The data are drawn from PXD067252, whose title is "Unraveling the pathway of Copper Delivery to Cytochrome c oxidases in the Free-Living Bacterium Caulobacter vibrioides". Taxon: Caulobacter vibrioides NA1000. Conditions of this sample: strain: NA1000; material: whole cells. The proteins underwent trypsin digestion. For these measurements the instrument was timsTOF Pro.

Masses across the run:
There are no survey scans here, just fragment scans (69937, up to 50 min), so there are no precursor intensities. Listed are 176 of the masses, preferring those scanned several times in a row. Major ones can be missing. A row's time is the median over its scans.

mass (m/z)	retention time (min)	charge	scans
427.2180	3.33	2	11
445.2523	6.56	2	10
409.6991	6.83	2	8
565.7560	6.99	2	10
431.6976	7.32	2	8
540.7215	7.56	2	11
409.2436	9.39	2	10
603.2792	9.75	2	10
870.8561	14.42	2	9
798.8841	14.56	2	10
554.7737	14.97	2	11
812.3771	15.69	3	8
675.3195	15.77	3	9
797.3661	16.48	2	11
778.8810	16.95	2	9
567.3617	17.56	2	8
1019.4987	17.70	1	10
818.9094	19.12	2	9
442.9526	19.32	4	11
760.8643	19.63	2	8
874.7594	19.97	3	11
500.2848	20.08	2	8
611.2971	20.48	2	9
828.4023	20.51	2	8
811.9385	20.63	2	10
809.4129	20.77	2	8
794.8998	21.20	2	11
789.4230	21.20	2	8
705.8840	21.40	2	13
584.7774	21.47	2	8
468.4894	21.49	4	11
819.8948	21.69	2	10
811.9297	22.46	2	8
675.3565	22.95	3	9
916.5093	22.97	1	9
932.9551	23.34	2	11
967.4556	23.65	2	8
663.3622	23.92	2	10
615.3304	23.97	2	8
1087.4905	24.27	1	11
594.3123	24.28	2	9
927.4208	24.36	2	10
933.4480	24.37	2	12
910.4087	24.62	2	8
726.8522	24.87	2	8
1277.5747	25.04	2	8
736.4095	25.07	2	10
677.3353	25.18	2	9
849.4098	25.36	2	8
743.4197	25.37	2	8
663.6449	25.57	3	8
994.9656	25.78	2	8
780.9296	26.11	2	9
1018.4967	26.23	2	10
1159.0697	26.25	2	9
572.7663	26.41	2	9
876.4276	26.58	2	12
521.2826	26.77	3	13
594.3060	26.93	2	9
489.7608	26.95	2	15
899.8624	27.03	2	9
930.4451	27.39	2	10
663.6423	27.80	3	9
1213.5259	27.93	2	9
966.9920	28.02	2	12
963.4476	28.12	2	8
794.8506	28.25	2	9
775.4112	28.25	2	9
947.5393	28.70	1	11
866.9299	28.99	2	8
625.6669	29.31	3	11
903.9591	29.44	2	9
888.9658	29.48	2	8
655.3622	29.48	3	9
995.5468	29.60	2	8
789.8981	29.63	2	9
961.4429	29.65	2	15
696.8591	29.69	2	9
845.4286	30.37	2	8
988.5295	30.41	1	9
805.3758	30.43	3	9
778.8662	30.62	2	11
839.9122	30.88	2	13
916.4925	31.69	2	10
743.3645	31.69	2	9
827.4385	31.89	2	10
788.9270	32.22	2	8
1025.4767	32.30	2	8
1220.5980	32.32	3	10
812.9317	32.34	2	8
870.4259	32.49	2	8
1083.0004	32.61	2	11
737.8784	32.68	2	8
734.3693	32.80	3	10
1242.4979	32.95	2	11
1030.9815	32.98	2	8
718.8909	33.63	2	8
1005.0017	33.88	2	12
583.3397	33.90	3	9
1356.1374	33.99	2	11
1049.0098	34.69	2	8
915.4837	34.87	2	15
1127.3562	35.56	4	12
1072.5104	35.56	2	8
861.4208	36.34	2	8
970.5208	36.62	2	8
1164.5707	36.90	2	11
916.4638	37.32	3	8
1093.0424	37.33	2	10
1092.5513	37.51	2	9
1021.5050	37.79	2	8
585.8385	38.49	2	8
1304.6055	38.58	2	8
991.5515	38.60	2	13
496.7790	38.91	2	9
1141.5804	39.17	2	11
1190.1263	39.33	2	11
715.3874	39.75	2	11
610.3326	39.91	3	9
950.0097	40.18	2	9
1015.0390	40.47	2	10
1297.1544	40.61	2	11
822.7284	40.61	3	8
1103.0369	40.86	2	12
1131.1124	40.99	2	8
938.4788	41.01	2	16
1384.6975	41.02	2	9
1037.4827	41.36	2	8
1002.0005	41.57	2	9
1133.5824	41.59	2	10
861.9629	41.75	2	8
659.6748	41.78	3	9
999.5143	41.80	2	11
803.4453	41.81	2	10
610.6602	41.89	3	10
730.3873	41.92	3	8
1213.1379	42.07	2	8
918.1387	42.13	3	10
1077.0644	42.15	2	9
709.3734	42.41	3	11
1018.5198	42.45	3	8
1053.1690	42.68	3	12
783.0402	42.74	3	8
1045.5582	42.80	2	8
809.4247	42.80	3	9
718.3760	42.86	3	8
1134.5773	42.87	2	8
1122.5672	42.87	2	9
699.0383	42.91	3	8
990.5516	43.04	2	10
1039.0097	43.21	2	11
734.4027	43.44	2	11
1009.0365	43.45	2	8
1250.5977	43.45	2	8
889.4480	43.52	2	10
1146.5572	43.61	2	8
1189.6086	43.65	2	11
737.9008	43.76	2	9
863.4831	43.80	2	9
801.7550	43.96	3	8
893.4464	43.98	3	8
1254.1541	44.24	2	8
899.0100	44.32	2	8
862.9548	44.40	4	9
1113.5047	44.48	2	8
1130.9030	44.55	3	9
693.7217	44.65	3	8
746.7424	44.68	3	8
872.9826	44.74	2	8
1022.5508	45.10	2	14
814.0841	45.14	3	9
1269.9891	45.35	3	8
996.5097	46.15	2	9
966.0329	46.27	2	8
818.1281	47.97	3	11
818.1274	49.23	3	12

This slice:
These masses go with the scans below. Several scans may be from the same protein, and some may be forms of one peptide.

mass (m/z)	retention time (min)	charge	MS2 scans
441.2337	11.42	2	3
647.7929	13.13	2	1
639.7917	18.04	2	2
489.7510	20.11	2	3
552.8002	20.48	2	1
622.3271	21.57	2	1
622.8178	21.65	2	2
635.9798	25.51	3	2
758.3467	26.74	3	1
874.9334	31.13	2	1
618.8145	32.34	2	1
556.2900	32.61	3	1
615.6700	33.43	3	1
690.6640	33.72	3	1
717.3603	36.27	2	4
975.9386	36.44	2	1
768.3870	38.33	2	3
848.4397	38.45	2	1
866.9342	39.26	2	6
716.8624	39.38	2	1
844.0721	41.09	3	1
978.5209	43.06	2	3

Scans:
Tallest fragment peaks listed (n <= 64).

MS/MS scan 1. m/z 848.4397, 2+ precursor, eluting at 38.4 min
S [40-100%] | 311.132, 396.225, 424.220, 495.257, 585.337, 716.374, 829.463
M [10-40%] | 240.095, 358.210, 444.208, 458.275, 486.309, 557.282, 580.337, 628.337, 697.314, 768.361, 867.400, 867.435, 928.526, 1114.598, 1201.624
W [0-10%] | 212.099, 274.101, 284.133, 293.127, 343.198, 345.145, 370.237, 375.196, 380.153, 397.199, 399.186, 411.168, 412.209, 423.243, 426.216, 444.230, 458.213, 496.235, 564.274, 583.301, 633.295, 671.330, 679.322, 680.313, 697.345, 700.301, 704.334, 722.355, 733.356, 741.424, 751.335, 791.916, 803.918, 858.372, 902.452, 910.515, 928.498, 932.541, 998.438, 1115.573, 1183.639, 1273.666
Matched peaks:
* 240.095 = b2+
* 274.101 = int ASD
* 293.127 = b3-H2O+
* 311.132 = b3+
* 343.198 = int ALAS
* 358.210 = y4+
* 396.225 = a4+
* 424.220 = b4+
* 495.257 = b5+
* 564.274 = b6-H2O+
* 585.337 = y7+
* 697.314 = b7+
* 716.374 = y8+
* 751.335 = b8-NH3+
* 768.361 = b8+
* 829.463 = y9+
* 867.435 = b9+
* 928.526 = y10+
* 1114.598 = y12+
* 1201.624 = y13+
Suggested sequence: [-18.0106]-EQALASDAVLMGAVGGPK 0.35; alternatively [-18.0106]-EQAIASDAVLMGAVGGPK 0.35
Source protein: 3-isopropylmalate dehydrogenase (leuB, Q9ABN3), if the peptide is right

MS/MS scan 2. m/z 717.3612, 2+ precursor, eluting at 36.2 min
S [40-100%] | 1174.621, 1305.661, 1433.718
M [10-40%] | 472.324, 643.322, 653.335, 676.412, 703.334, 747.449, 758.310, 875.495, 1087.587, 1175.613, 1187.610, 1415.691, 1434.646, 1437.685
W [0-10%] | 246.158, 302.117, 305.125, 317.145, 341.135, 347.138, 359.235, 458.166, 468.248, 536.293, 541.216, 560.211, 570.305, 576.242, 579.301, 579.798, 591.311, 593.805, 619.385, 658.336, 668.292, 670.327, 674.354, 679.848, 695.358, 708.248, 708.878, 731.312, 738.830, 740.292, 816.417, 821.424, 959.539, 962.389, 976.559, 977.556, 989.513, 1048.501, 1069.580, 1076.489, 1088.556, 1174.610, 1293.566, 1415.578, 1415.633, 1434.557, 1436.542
Matched peaks:
* 246.158 = y2+
* 347.138 = b4+
* 359.235 = y3+
* 458.166 = b5+
* 472.324 = y4+
* 579.301 = y11-NH3++
* 579.798 = y11-NH3++ M+1
* 619.385 = y5+
* 653.335 = y12++
* 676.412 = y6+
* 679.848 = y13-H2O++
* 740.292 = b8-H2O+
* 747.449 = y7+
* 758.310 = b8+
* 875.495 = y8+
* 959.539 = y9-NH3+
* 962.389 = b10+
* 976.559 = y9+
* 977.556 = y9+ M+1
* 1069.580 = y10-H2O+
* 1087.587 = y10+
* 1174.621 = y11+
* 1305.661 = y12+
* 1433.718 = p+
Suggested sequence: GAMSE[-18.0106]TQAGFLIAR 0.85
Source protein: TolQ protein (tolQ, A0A0H3CBC4)

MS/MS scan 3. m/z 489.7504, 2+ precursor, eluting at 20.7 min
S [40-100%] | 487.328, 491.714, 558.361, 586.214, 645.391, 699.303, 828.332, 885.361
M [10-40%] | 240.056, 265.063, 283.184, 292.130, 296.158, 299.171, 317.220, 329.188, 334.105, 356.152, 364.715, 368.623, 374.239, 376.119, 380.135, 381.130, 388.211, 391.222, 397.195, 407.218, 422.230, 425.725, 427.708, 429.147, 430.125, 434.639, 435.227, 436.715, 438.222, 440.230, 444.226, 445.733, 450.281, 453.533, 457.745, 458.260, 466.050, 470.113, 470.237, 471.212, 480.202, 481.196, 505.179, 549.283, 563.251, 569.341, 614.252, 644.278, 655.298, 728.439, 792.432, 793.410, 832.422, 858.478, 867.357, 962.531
Matched peaks:
* 317.220 = y3+
* 334.105 = b3+
* 374.239 = y4+
* 388.211 = y8-NH3++
* 487.328 = y5+
* 558.361 = y6+
* 644.278 = b7-H2O+
* 645.391 = y7+
* 792.432 = y8+
Suggested sequence: ADM[+15.9949]SALGAVK 0.99
Source protein: Flagellin (fljJ, A0A0H3C8A4)

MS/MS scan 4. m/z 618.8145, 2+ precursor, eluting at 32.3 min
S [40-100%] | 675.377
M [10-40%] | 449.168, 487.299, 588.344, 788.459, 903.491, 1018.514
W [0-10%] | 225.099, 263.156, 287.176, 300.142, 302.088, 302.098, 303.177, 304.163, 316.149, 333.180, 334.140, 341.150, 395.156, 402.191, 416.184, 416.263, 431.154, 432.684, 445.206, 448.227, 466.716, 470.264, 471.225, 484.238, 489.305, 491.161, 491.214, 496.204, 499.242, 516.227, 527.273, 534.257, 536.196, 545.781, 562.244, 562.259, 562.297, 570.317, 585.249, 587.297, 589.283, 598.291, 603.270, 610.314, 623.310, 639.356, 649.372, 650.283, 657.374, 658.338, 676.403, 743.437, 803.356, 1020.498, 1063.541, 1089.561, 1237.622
Matched peaks:
* 302.098 = int ADD
* 303.177 = y2+
* 316.149 = int DLS
* 334.140 = b3+
* 416.263 = y3+
* 431.154 = b4-H2O+
* 449.168 = b4+
* 470.264 = y4-NH3+
* 487.299 = y4+
* 534.257 = a5+
* 562.244 = b5+
* 588.344 = y5+
* 657.374 = y6-H2O+
* 675.377 = y6+
* 788.459 = y7+
* 803.356 = b8-H2O+
* 903.491 = y8+
* 1018.514 = y9+
* 1089.561 = y10+
Suggested sequence: FADDLSTAIQR 0.99
Source protein: TolQ protein (tolQ, A0A0H3CBC4)

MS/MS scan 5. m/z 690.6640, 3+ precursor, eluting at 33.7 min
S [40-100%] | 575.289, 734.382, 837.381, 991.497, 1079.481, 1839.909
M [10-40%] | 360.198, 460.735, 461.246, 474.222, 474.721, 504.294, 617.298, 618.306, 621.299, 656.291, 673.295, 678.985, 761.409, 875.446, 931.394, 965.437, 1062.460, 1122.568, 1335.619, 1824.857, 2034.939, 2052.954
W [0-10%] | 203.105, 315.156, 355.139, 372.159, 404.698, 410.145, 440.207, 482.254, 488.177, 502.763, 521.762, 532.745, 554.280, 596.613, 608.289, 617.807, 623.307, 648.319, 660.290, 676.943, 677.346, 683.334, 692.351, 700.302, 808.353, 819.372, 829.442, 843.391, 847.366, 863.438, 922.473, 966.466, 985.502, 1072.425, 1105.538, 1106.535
Matched peaks:
* 203.105 = a2+
* 360.198 = y3+
* 460.735 = b8++
* 461.246 = y4+
* 474.222 = y8-H2O++
* 504.294 = int PHGVI
* 575.289 = y5+
* 608.289 = b11-H2O++
* 617.298 = b11++
* 621.299 = b6+
* 660.290 = y11-NH3++
* 673.295 = y6-NH3+
* 734.382 = b7+
* 819.372 = y7-H2O+
* 837.381 = y7+
* 965.437 = y8+
* 991.497 = b9+
* 1062.460 = y9-NH3+
* 1079.481 = y9+
* 1105.538 = b10+
* 1106.535 = b10+ M+1
* 1839.909 = y16+
Suggested sequence: TEPHGVIWANQFDNTANR 0.99
Source protein: Cysteine synthase (CCNA_01493, A0A0H3C9I7)

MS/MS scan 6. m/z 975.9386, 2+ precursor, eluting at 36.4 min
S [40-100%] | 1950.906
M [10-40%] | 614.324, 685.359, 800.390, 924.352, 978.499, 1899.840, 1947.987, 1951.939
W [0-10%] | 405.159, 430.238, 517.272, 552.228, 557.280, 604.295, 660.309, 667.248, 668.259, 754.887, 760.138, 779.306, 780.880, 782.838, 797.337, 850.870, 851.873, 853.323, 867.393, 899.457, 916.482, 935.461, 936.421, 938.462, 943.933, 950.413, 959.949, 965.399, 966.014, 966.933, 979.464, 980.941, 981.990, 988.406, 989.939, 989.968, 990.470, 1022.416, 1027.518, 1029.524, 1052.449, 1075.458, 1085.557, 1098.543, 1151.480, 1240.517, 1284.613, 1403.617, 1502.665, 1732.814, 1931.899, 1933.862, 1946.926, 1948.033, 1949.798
Matched peaks:
* 405.159 = b3+
* 430.238 = y4+
* 517.272 = y5+
* 552.228 = b4+
* 614.324 = y6+
* 667.248 = b5+
* 685.359 = y7+
* 800.390 = y8+
* 853.323 = b7+
* 899.457 = y9+
* 924.352 = b8+
* 943.933 = p-CH4SO++
* 966.933 = p-H2O++
* 1027.518 = y11+
* 1098.543 = y12+
* 1151.480 = b11+
* 1284.613 = y14+
* 1732.814 = y17+
Suggested sequence: AM[+15.9949]WFDDAAGAVDAPSPSAR 0.99
Source protein: NADH-quinone oxidoreductase subunit N (nuoN, A0A0H3CAW8)

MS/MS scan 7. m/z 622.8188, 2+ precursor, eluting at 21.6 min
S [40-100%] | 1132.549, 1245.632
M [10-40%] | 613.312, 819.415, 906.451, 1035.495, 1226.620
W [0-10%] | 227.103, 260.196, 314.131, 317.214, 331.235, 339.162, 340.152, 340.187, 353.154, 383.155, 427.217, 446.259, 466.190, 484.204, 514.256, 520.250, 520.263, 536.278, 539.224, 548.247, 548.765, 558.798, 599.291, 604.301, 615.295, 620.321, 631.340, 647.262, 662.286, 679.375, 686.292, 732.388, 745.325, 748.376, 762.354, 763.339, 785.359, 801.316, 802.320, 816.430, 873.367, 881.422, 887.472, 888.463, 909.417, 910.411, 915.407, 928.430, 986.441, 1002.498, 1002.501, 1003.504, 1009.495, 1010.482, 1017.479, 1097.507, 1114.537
Matched peaks:
* 317.214 = y3+
* 339.162 = b3-H2O+
* 340.152 = b3-NH3+
* 340.187 = y6++
* 548.247 = b5-NH3+
* 613.312 = p-H2O++
* 662.286 = b6-NH3+
* 679.375 = y6+
* 762.354 = b7-H2O+
* 763.339 = b7-NH3+
* 816.430 = y7+
* 887.472 = y8+
* 909.417 = b8-H2O+
* 910.411 = b8-NH3+
* 1002.501 = y9+
* 1003.504 = y9+ M+1
Suggested sequence: QIDAHNTFVAK isolated at M+1 0.75
Source protein: Flagellin (fljJ, A0A0H3C8A4), if the peptide is right

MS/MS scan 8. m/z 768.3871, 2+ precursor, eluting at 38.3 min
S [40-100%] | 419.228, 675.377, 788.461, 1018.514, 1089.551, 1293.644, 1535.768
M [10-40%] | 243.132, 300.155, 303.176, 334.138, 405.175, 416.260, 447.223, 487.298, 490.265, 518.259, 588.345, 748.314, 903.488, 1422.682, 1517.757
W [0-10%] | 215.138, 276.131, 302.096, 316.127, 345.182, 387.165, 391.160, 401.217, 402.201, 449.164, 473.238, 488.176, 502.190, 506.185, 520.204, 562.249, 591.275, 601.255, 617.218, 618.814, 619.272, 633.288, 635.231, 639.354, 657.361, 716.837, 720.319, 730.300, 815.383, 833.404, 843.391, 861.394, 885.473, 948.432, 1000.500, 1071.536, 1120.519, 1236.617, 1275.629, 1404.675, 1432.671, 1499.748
Compared with scan 4, this peptide measures about 299.15 Da heavier. Shared peaks include that scan's y3+, y4+, y5+, y6+, y7+, y8+, y9+ and y10+. Moved by the same mass: that scan's b3+ to 633.288 (b6+ here), b4+ to 748.314 (b7+ here), b5+ to 861.394 (b8+ here).
Matched peaks:
* 215.138 = a2+
* 243.132 = b2+
* 276.131 = int GFA
* 300.155 = b3+
* 302.096 = int ADD
* 303.176 = y2+
* 316.127 = int EGF-H2O
* 334.138 = int EGF
* 391.160 = int GFAD
* 405.175 = int EGFA
* 416.260 = y3+
* 419.228 = a4+
* 447.223 = b4+
* 449.164 = int FADD
* 487.298 = y4+
* 490.265 = a5+
* 518.259 = b5+
* 588.345 = y5+
* 618.814 = y11++
* 633.288 = b6+
* 657.361 = y6-H2O+
* 675.377 = y6+
* 720.319 = a7+
* 730.300 = b7-H2O+
* 748.314 = b7+
* 788.461 = y7+
* 833.404 = a8+
* 843.391 = b8-H2O+
* 861.394 = b8+
* 885.473 = y8-H2O+
* 903.488 = y8+
* 948.432 = b9+
* 1000.500 = y9-H2O+
* 1018.514 = y9+
* 1071.536 = y10-H2O+
* 1089.551 = y10+
* 1120.519 = b11+
* 1236.617 = y11+
* 1275.629 = y12-H2O+
* 1293.644 = y12+
* 1404.675 = y13-H2O+
* 1422.682 = y13+
* 1535.768 = p+
Suggested sequence: LEGFADDLSTAIQR 0.99
Source protein: TolQ protein (tolQ, A0A0H3CBC4)

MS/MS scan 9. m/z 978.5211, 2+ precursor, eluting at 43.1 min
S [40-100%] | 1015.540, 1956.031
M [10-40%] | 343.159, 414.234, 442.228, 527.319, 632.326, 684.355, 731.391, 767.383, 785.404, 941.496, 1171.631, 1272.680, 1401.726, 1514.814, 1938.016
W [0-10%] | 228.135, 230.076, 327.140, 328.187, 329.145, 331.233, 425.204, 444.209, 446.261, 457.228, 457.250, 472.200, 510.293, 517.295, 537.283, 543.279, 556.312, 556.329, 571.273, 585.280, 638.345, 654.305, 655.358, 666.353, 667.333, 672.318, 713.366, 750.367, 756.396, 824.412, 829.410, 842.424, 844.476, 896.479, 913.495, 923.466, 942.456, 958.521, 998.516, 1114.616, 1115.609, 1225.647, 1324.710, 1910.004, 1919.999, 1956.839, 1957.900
Matched peaks:
* 228.135 = b2+
* 230.076 = int ND
* 328.187 = int DVL
* 329.145 = int NDV
* 331.233 = y3+
* 343.159 = b3+
* 414.234 = a4+
* 425.204 = b4-NH3+
* 442.228 = b4+
* 446.261 = y4+
* 457.228 = int DVLE
* 517.295 = y5+
* 632.326 = y6+
* 666.353 = b6-H2O+
* 667.333 = b6-NH3+
* 684.355 = b6+
* 731.391 = y7+
* 767.383 = b7-H2O+
* 785.404 = b7+
* 824.412 = b8-H2O+
* 842.424 = b8+
* 844.476 = y8+
* 913.495 = a9+
* 941.496 = b9+
* 958.521 = y9+
* 998.516 = b10+
* 1015.540 = y10+
* 1114.616 = y11+
* 1171.631 = y12+
* 1225.647 = b12+
* 1272.680 = y13+
* 1324.710 = b13+
* 1401.726 = y14+
* 1514.814 = y15+
* 1956.031 = p+
Suggested sequence: LNDVLETGVGNLVDADLAK 0.99
Source protein: Flagellin (fljJ, A0A0H3C8A4)

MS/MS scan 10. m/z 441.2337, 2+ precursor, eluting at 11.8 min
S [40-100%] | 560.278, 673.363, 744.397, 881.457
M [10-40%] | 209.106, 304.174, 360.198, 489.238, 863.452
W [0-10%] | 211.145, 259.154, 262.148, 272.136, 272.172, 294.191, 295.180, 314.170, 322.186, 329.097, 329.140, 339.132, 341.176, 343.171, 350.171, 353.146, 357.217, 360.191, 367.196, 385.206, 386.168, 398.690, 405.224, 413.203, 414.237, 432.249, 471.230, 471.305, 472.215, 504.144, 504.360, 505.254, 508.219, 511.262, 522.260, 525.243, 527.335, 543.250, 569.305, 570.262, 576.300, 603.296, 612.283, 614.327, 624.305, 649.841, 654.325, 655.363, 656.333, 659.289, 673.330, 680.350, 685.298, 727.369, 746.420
Matched peaks:
* 209.106 = b2+
* 272.136 = y3-NH3+
* 294.191 = a3+
* 304.174 = b3-H2O+
* 314.170 = int LAE
* 322.186 = b3+
* 343.171 = y4-NH3+
* 360.198 = y4+
* 385.206 = int ALAE
* 471.230 = y5-H2O+
* 472.215 = y5-NH3+
* 489.238 = y5+
* 522.260 = b5+
* 543.250 = y6-NH3+
* 560.278 = y6+
* 656.333 = y7-NH3+
* 673.363 = y7+
* 727.369 = y8-NH3+
* 744.397 = y8+
* 881.457 = p+
Suggested sequence: HALAEAGGR 0.99
Source protein: histidine kinase (narX, A0A0H3CCY4)

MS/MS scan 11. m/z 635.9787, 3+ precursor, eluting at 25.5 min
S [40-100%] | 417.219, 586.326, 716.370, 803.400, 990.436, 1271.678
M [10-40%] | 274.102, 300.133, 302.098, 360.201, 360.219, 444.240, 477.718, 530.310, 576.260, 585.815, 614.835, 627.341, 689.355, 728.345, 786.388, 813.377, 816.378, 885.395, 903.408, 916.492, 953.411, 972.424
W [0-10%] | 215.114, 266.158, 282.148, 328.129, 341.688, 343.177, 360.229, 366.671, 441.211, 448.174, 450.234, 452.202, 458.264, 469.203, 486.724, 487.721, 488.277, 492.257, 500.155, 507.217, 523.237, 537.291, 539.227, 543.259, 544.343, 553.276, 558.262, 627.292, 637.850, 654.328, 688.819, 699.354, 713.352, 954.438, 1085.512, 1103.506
Matched peaks:
* 215.114 = y2-NH3+
* 274.102 = a3+
* 302.098 = b3+
* 343.177 = y3-NH3+
* 360.201 = y3+
* 417.219 = y4+
* 450.234 = y9-NH3++
* 452.202 = b9++
* 458.264 = int ELKS
* 486.724 = b10-H2O++
* 530.310 = y5+
* 543.259 = b11-H2O++
* 688.819 = b14++
* 699.354 = y7-NH3+
* 716.370 = y7+
* 786.388 = y8-NH3+
* 803.400 = y8+
* 816.378 = b8+
* 885.395 = b9-H2O+
* 903.408 = b9+
* 916.492 = y9+
* 972.424 = b10-H2O+
* 990.436 = b10+
* 1085.512 = b11-H2O+
* 1103.506 = b11+
Suggested sequence: DGELKSEGSSISEGIGQGR 0.99
Source protein: Cysteine synthase (CCNA_01493, A0A0H3C9I7)

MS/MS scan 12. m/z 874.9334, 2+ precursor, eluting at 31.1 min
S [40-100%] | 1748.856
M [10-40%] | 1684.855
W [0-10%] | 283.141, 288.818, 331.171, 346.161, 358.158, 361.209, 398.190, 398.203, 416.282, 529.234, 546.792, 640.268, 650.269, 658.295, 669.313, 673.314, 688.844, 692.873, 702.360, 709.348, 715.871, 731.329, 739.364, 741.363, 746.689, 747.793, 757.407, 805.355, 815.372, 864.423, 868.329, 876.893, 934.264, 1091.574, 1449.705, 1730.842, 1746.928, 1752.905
Matched peaks:
* 283.141 = b3-H2O+
* 398.203 = b4+
* 416.282 = y4+
* 529.234 = b5+
* 640.268 = b6-H2O+
* 658.295 = b6+
* 1091.574 = y10+
* 1748.856 = p+
Suggested sequence: DGKPMETIQDM[+15.9949]AGLVK 0.90
Source protein: NADH-quinone oxidoreductase subunit N (nuoN, A0A0H3CAW8)

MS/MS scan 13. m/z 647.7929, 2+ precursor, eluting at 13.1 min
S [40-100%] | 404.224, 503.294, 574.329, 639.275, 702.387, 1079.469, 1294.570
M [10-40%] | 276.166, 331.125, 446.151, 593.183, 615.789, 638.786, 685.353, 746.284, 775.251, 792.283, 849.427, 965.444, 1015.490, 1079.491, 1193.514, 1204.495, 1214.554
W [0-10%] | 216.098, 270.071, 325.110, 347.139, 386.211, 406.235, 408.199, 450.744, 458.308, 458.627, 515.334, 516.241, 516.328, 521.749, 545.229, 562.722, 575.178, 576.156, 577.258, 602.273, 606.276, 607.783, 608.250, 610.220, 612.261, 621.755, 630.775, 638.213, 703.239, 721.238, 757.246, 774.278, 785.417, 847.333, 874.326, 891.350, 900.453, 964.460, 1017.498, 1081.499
Matched peaks:
* 216.098 = b2+
* 276.166 = y2+
* 331.125 = b3+
* 347.139 = int M[+15.9949]QA
* 386.211 = y3-H2O+
* 404.224 = y3+
* 446.151 = b4+
* 503.294 = y4+
* 574.329 = y5+
* 575.178 = b5-H2O+
* 576.156 = b5-NH3+
* 593.183 = b5+
* 615.789 = p-CH4SO++
* 638.786 = p-H2O++
* 639.275 = p-NH3++
* 685.353 = y6-NH3+
* 702.387 = y6+
* 703.239 = b6-H2O+
* 721.238 = b6+
* 774.278 = b7-H2O+
* 775.251 = b7-NH3+
* 792.283 = b7+
* 849.427 = y7+
* 874.326 = b8-NH3+
* 891.350 = b8+
* 900.453 = y8-CH4SO+
* 964.460 = y8+
* 1079.469 = y9+
* 1193.514 = y10+
* 1294.570 = p+
Suggested sequence: TNDDM[+15.9949]QAVQTR 0.90
Source protein: Flagellin (fljJ, A0A0H3C8A4)

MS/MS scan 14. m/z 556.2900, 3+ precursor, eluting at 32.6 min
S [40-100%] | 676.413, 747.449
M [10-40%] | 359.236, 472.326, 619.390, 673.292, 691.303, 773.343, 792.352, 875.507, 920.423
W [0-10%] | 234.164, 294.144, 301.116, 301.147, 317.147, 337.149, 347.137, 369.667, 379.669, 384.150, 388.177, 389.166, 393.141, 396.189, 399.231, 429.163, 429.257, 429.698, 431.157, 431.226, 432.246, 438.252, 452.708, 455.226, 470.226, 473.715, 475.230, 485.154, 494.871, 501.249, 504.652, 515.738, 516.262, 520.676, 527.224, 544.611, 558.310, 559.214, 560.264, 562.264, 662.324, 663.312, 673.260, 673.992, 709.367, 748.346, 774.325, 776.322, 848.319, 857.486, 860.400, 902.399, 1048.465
Compared with scan 2, this peptide measures about 233.14 Da heavier. Recurring here: scan 2's y3+, y4+, y5+, y6+, y7+ and y8+. Moved by the same mass: scan 2's b5+ to 691.303 (b7+ here).
Matched peaks:
* 301.147 = int TQA
* 337.149 = b7-H2O++
* 347.137 = int GAMS
* 359.236 = y3+
* 438.252 = y8++
* 472.326 = y4+
* 475.230 = b5+
* 515.738 = b11-H2O++
* 562.264 = b6+
* 619.390 = y5+
* 663.312 = a7+
* 673.292 = b7-H2O+
* 676.413 = y6+
* 691.303 = b7+
* 747.449 = y7+
* 792.352 = b8+
* 875.507 = y8+
* 902.399 = b9-H2O+
* 920.423 = b9+
* 1048.465 = b11+
Suggested sequence: SKGAMSETQAGFLIAR 0.99
Source protein: TolQ protein (tolQ, A0A0H3CBC4)

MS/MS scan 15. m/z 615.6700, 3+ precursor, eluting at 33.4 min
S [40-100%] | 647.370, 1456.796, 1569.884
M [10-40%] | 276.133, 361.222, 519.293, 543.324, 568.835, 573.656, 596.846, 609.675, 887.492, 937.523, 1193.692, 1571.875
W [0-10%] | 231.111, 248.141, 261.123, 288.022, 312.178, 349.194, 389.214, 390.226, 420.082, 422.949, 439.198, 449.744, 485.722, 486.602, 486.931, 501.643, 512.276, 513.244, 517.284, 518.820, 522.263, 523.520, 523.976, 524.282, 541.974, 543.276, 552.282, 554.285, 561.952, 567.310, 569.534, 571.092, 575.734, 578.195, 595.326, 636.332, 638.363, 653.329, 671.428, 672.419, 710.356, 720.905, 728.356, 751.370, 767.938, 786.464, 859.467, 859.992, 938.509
Matched peaks:
* 248.141 = a3+
* 276.133 = b3+
* 361.222 = a4+
* 389.214 = b4+
* 543.324 = y5+
* 552.282 = b5+
* 596.846 = y11++
* 609.675 = p-H2O+++
* 638.363 = y12-H2O++
* 647.370 = y12++
* 653.329 = b6+
* 671.428 = y6+
* 710.356 = b7+
* 887.492 = y16++
* 937.523 = y8+
* 1456.796 = y13+
* 1569.884 = y14+
Suggested sequence: AGFLYTGVVEHKPSIAR 0.99
Source protein: Acetyltransferase, GNAT family (CCNA_00319, A0A0H3C512)

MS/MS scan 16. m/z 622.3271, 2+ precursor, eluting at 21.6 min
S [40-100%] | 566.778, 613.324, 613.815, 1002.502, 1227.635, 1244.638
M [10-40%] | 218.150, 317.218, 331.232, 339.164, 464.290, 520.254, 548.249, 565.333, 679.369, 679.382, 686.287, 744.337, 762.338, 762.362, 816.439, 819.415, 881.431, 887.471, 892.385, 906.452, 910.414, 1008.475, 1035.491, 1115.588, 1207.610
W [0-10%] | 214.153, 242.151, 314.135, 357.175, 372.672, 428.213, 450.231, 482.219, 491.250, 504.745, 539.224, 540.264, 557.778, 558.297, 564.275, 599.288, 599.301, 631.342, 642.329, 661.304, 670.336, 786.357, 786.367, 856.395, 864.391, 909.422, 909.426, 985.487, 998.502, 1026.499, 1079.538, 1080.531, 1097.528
Matched peaks:
* 214.153 = a2+
* 218.150 = y2+
* 242.151 = b2+
* 317.218 = y3+
* 339.164 = b3-H2O+
* 357.175 = b3+
* 428.213 = b4+
* 464.290 = y4+
* 504.745 = b9-H2O++
* 540.264 = b10-H2O++
* 548.249 = b5-NH3+
* 558.297 = y10++
* 565.333 = y5+
* 613.324 = p-H2O++
* 613.815 = p-NH3++
* 661.304 = b6-H2O+
* 679.382 = y6+
* 762.362 = b7-H2O+
* 816.439 = y7+
* 887.471 = y8+
* 909.422 = b8-H2O+
* 910.414 = b8-NH3+
* 985.487 = y9-NH3+
* 998.502 = a9+
* 1002.502 = y9+
* 1008.475 = b9-H2O+
* 1026.499 = b9+
* 1079.538 = b10-H2O+
* 1080.531 = b10-NH3+
* 1097.528 = b10+
* 1115.588 = y10+
Suggested sequence: QIDAHNTFVAK 0.99
Source protein: Flagellin (fljJ, A0A0H3C8A4)
Looks chimeric with: LPESSTGQDALK [z=2] - y3+ 331.232, y6+ 631.342, y9+ 906.452, y10+ 1035.491

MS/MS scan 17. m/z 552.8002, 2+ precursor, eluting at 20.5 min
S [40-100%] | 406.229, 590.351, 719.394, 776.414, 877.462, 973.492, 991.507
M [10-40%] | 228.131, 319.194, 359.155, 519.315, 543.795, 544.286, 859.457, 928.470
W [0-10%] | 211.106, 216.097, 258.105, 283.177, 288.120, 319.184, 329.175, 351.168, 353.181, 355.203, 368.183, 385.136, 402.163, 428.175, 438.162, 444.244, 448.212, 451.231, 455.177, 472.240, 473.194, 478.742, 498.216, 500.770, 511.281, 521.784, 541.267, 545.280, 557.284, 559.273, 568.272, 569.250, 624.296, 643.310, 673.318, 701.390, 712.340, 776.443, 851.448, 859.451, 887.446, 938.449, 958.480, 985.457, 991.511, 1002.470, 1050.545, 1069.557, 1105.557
Matched peaks:
* 211.106 = b2-NH3+
* 216.097 = int NT
* 228.131 = b2+
* 288.120 = int TGE
* 319.194 = y3+
* 359.155 = int TGEA
* 402.163 = int NTGE
* 406.229 = y4+
* 498.216 = b5-NH3+
* 519.315 = y5+
* 543.795 = p-H2O++
* 544.286 = p-NH3++
* 568.272 = b6-H2O+
* 569.250 = b6-NH3+
* 590.351 = y6+
* 701.390 = y7-H2O+
* 719.394 = y7+
* 776.414 = y8+
* 859.451 = y9-H2O+
* 877.462 = y9+
* 887.446 = b9+
* 958.480 = b10+
* 973.492 = y10-H2O+
* 991.507 = y10+
Suggested sequence: INTGEAISTAK 0.99
Source protein: Flagellin (fljJ, A0A0H3C8A4)

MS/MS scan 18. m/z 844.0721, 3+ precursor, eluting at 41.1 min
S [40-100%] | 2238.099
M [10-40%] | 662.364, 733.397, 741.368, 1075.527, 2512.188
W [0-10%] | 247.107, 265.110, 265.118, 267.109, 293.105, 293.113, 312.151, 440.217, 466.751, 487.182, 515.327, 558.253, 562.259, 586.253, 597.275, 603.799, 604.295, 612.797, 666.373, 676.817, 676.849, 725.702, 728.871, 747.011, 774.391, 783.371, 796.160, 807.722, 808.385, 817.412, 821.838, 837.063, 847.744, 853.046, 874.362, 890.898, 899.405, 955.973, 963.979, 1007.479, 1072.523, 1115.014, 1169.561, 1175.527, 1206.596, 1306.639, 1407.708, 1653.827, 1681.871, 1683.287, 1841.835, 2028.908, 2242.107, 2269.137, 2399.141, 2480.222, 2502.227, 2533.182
Matched peaks:
* 265.118 = a2+
* 267.109 = int EH
* 293.113 = b2+
* 440.217 = int PDVQ
* 487.182 = b4-H2O+
* 515.327 = y4+
* 586.253 = b5-H2O+
* 597.275 = y10++
* 603.799 = b10-H2O++
* 604.295 = b10-H2O++ M+1
* 612.797 = b10++
* 662.364 = y5+
* 733.397 = y6+
* 890.898 = b15-NH3++
* 899.405 = b15++
* 963.979 = y16++
* 1007.479 = y8+
* 1169.561 = b20-H2O++
* 1175.527 = y10-H2O+
* 1306.639 = y11+
* 2238.099 = y19+
Suggested sequence: EYPDVQLEHILADNC[+57.0215]AM[+15.9949]QLVR 0.90
Source protein: 3-isopropylmalate dehydrogenase (leuB, Q9ABN3)

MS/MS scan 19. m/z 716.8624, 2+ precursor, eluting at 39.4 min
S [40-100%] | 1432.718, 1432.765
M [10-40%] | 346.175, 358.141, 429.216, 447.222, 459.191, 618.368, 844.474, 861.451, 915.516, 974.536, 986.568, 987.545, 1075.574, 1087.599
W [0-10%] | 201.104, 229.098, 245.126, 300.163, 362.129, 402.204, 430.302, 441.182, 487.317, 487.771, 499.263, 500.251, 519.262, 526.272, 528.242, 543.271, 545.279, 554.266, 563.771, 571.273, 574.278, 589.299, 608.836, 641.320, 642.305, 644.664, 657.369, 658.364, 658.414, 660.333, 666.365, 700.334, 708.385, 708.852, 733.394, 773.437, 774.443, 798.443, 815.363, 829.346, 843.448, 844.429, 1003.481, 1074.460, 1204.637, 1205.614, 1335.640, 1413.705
Matched peaks:
* 201.104 = a2+
* 229.098 = b2+
* 358.141 = b3+
* 441.182 = b4-H2O+
* 459.191 = b4+
* 487.317 = y5+
* 487.771 = y9++
* 554.266 = b5-H2O+
* 618.368 = y6+
* 700.334 = b6+
* 733.394 = y7+
* 815.363 = b7+
* 843.448 = y8-H2O+
* 844.429 = y8-NH3+
* 861.451 = y8+
* 974.536 = y9+
* 1074.460 = b10+
* 1075.574 = y10+
* 1204.637 = y11+
* 1432.718 = p+
Suggested sequence: PMETIQDMAGLVK 0.99
Source protein: NADH-quinone oxidoreductase subunit N (nuoN, A0A0H3CAW8)

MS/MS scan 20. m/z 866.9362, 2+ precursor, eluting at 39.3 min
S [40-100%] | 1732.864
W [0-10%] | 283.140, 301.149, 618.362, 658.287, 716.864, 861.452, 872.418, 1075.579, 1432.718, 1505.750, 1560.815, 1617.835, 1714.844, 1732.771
Relative to scan 19, the neutral mass is about 300.15 Da heavier. Recurring here: that scan's y6+, y8+ and y10+. Shifted by that mass: scan 19's b3+ to 658.287 (b6+ here).
Matched peaks:
* 283.140 = b3-H2O+
* 301.149 = b3+
* 618.362 = y6+
* 658.287 = b6+
* 716.864 = y13++
* 861.452 = y8+
* 872.418 = b8+
* 1075.579 = y10+
* 1432.718 = y13+
* 1560.815 = y14+
* 1617.835 = y15+
* 1732.864 = p+
Suggested sequence: DGKPMETIQDMAGLVK 0.90
Source protein: NADH-quinone oxidoreductase subunit N (nuoN, A0A0H3CAW8)

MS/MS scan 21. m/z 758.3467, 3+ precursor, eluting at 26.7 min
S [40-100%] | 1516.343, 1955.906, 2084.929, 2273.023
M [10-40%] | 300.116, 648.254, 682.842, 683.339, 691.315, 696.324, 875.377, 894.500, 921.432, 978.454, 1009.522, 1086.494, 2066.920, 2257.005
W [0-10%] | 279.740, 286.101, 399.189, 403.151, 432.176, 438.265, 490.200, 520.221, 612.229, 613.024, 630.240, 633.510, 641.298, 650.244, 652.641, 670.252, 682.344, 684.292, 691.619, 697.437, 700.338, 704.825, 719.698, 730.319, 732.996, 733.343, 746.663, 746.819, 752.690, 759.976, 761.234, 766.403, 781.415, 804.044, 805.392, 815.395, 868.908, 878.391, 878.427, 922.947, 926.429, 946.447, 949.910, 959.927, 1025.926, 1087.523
Matched peaks:
* 300.116 = b3-H2O+
* 432.176 = b4+
* 438.265 = y3+
* 630.240 = b6-H2O+
* 648.254 = b6+
* 652.641 = y16+++
* 682.344 = y5+
* 691.315 = y11-NH3++
* 781.415 = y6+
* 868.908 = y14-H2O++
* 875.377 = b8+
* 894.500 = y7+
* 921.432 = y15++
* 978.454 = y16++
* 1009.522 = y8+
* 1086.494 = y18++
* 1955.906 = y16+
* 2066.920 = y17-H2O+
* 2084.929 = y17+
* 2273.023 = p+
Suggested sequence: TSQ[+0.9840]NSELNNM[+15.9949]QDLVEDYKK 0.95
Source protein: Keratin, type II cytoskeletal 2 epidermal (KRT2, P35908, Homo sapiens) (or a close relative), a common contaminant

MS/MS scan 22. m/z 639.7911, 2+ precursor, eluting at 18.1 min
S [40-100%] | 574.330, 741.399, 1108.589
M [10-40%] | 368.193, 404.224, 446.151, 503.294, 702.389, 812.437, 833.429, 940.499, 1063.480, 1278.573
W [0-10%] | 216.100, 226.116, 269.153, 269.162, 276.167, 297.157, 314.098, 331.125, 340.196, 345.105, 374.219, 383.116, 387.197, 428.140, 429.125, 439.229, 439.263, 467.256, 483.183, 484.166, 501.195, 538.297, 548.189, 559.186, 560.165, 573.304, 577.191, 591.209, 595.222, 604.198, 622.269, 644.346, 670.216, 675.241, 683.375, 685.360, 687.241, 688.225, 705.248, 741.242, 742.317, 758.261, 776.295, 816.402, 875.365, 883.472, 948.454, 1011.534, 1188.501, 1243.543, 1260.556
Against scan 13, the neutral mass is about 16.00 Da lighter. Shared peaks include that scan's b2+, b3+, b4+, y2+, y3+, y4+, y5+ and y6+. Shifted by that mass: that scan's b5+ to 577.191, b6+ to 705.248, b7+ to 776.295, b8+ to 875.365, y7+ to 833.429.
Matched peaks:
* 216.100 = b2+
* 276.167 = y2+
* 314.098 = b3-NH3+
* 331.125 = b3+
* 345.105 = int NDD
* 387.197 = y3-NH3+
* 404.224 = y3+
* 428.140 = b4-H2O+
* 429.125 = b4-NH3+
* 446.151 = b4+
* 503.294 = y4+
* 559.186 = b5-H2O+
* 560.165 = b5-NH3+
* 574.330 = y5+
* 577.191 = b5+
* 685.360 = y6-NH3+
* 687.241 = b6-H2O+
* 688.225 = b6-NH3+
* 702.389 = y6+
* 705.248 = b6+
* 776.295 = b7+
* 816.402 = y7-NH3+
* 833.429 = y7+
* 875.365 = b8+
* 948.454 = y8+
* 1063.480 = y9+
* 1278.573 = p+
Suggested sequence: TNDDMQAVQTR 0.99
Source protein: Flagellin (fljJ, A0A0H3C8A4)
Looks chimeric with: AVPAGAAPAAQAQR [z=2] - b7+ 538.297, y6+ 644.346, y7+ 741.399, y8+ 812.437, y9+ 883.472, y10+ 940.499, y11+ 1011.534, y12+ 1108.589

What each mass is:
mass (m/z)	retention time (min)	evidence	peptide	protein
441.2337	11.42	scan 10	HALAEAGGR	narX
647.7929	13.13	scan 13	TNDDM[+15.9949]QAVQTR	fljJ
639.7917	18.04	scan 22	TNDDMQAVQTR	fljJ
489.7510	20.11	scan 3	ADM[+15.9949]SALGAVK	fljJ
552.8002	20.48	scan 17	INTGEAISTAK	fljJ
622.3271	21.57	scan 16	QIDAHNTFVAK	fljJ
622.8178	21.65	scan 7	QIDAHNTFVAK isolated at M+1 (uncertain)	fljJ, if the peptide is right
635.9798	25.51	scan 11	DGELKSEGSSISEGIGQGR	Cysteine synthase (A0A0H3C9I7)
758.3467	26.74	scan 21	TSQ[+0.9840]NSELNNM[+15.9949]QDLVEDYKK	KRT2 of Homo sapiens (or a close relative), a contaminant
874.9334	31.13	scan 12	DGKPMETIQDM[+15.9949]AGLVK	nuoN
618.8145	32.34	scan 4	FADDLSTAIQR	tolQ
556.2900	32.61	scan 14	SKGAMSETQAGFLIAR	tolQ
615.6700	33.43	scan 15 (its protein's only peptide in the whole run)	AGFLYTGVVEHKPSIAR	Acetyltransferase, GNAT family (A0A0H3C512) (rests on one peptide)
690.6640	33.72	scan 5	TEPHGVIWANQFDNTANR	Cysteine synthase (A0A0H3C9I7)
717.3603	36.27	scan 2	GAMSE[-18.0106]TQAGFLIAR	tolQ
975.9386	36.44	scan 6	AM[+15.9949]WFDDAAGAVDAPSPSAR	nuoN
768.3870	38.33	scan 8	LEGFADDLSTAIQR	tolQ
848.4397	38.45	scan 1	[-18.0106]-EQALASDAVLMGAVGGPK (only a guess)	leuB, if the peptide is right
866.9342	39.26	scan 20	DGKPMETIQDMAGLVK	nuoN
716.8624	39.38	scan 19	PMETIQDMAGLVK	nuoN
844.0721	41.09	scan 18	EYPDVQLEHILADNC[+57.0215]AM[+15.9949]QLVR	leuB
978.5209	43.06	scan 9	LNDVLETGVGNLVDADLAK	fljJ

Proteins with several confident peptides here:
- Scans 2, 4, 8 and 14: 4 peptides of TolQ protein (tolQ, A0A0H3CBC4). These scans cover residues 99-114 and 213-226 of its 232 residues.
- Scans 3, 9, 13, 16, 17 and 22: 5 peptides of Flagellin (fljJ, A0A0H3C8A4). These scans cover residues 21-42, 56-65 and 213-242 of its 278 residues. Scan 7 may belong here too.
- Scans 5 and 11: 2 peptides of Cysteine synthase (CCNA_01493, A0A0H3C9I7). These scans cover residues 141-158 and 222-240 of its 332 residues.
- Scans 6, 12, 19 and 20: 3 peptides of NADH-quinone oxidoreductase subunit N (nuoN, A0A0H3CAW8). These scans cover residues 351-366 and 433-451 of its 486 residues.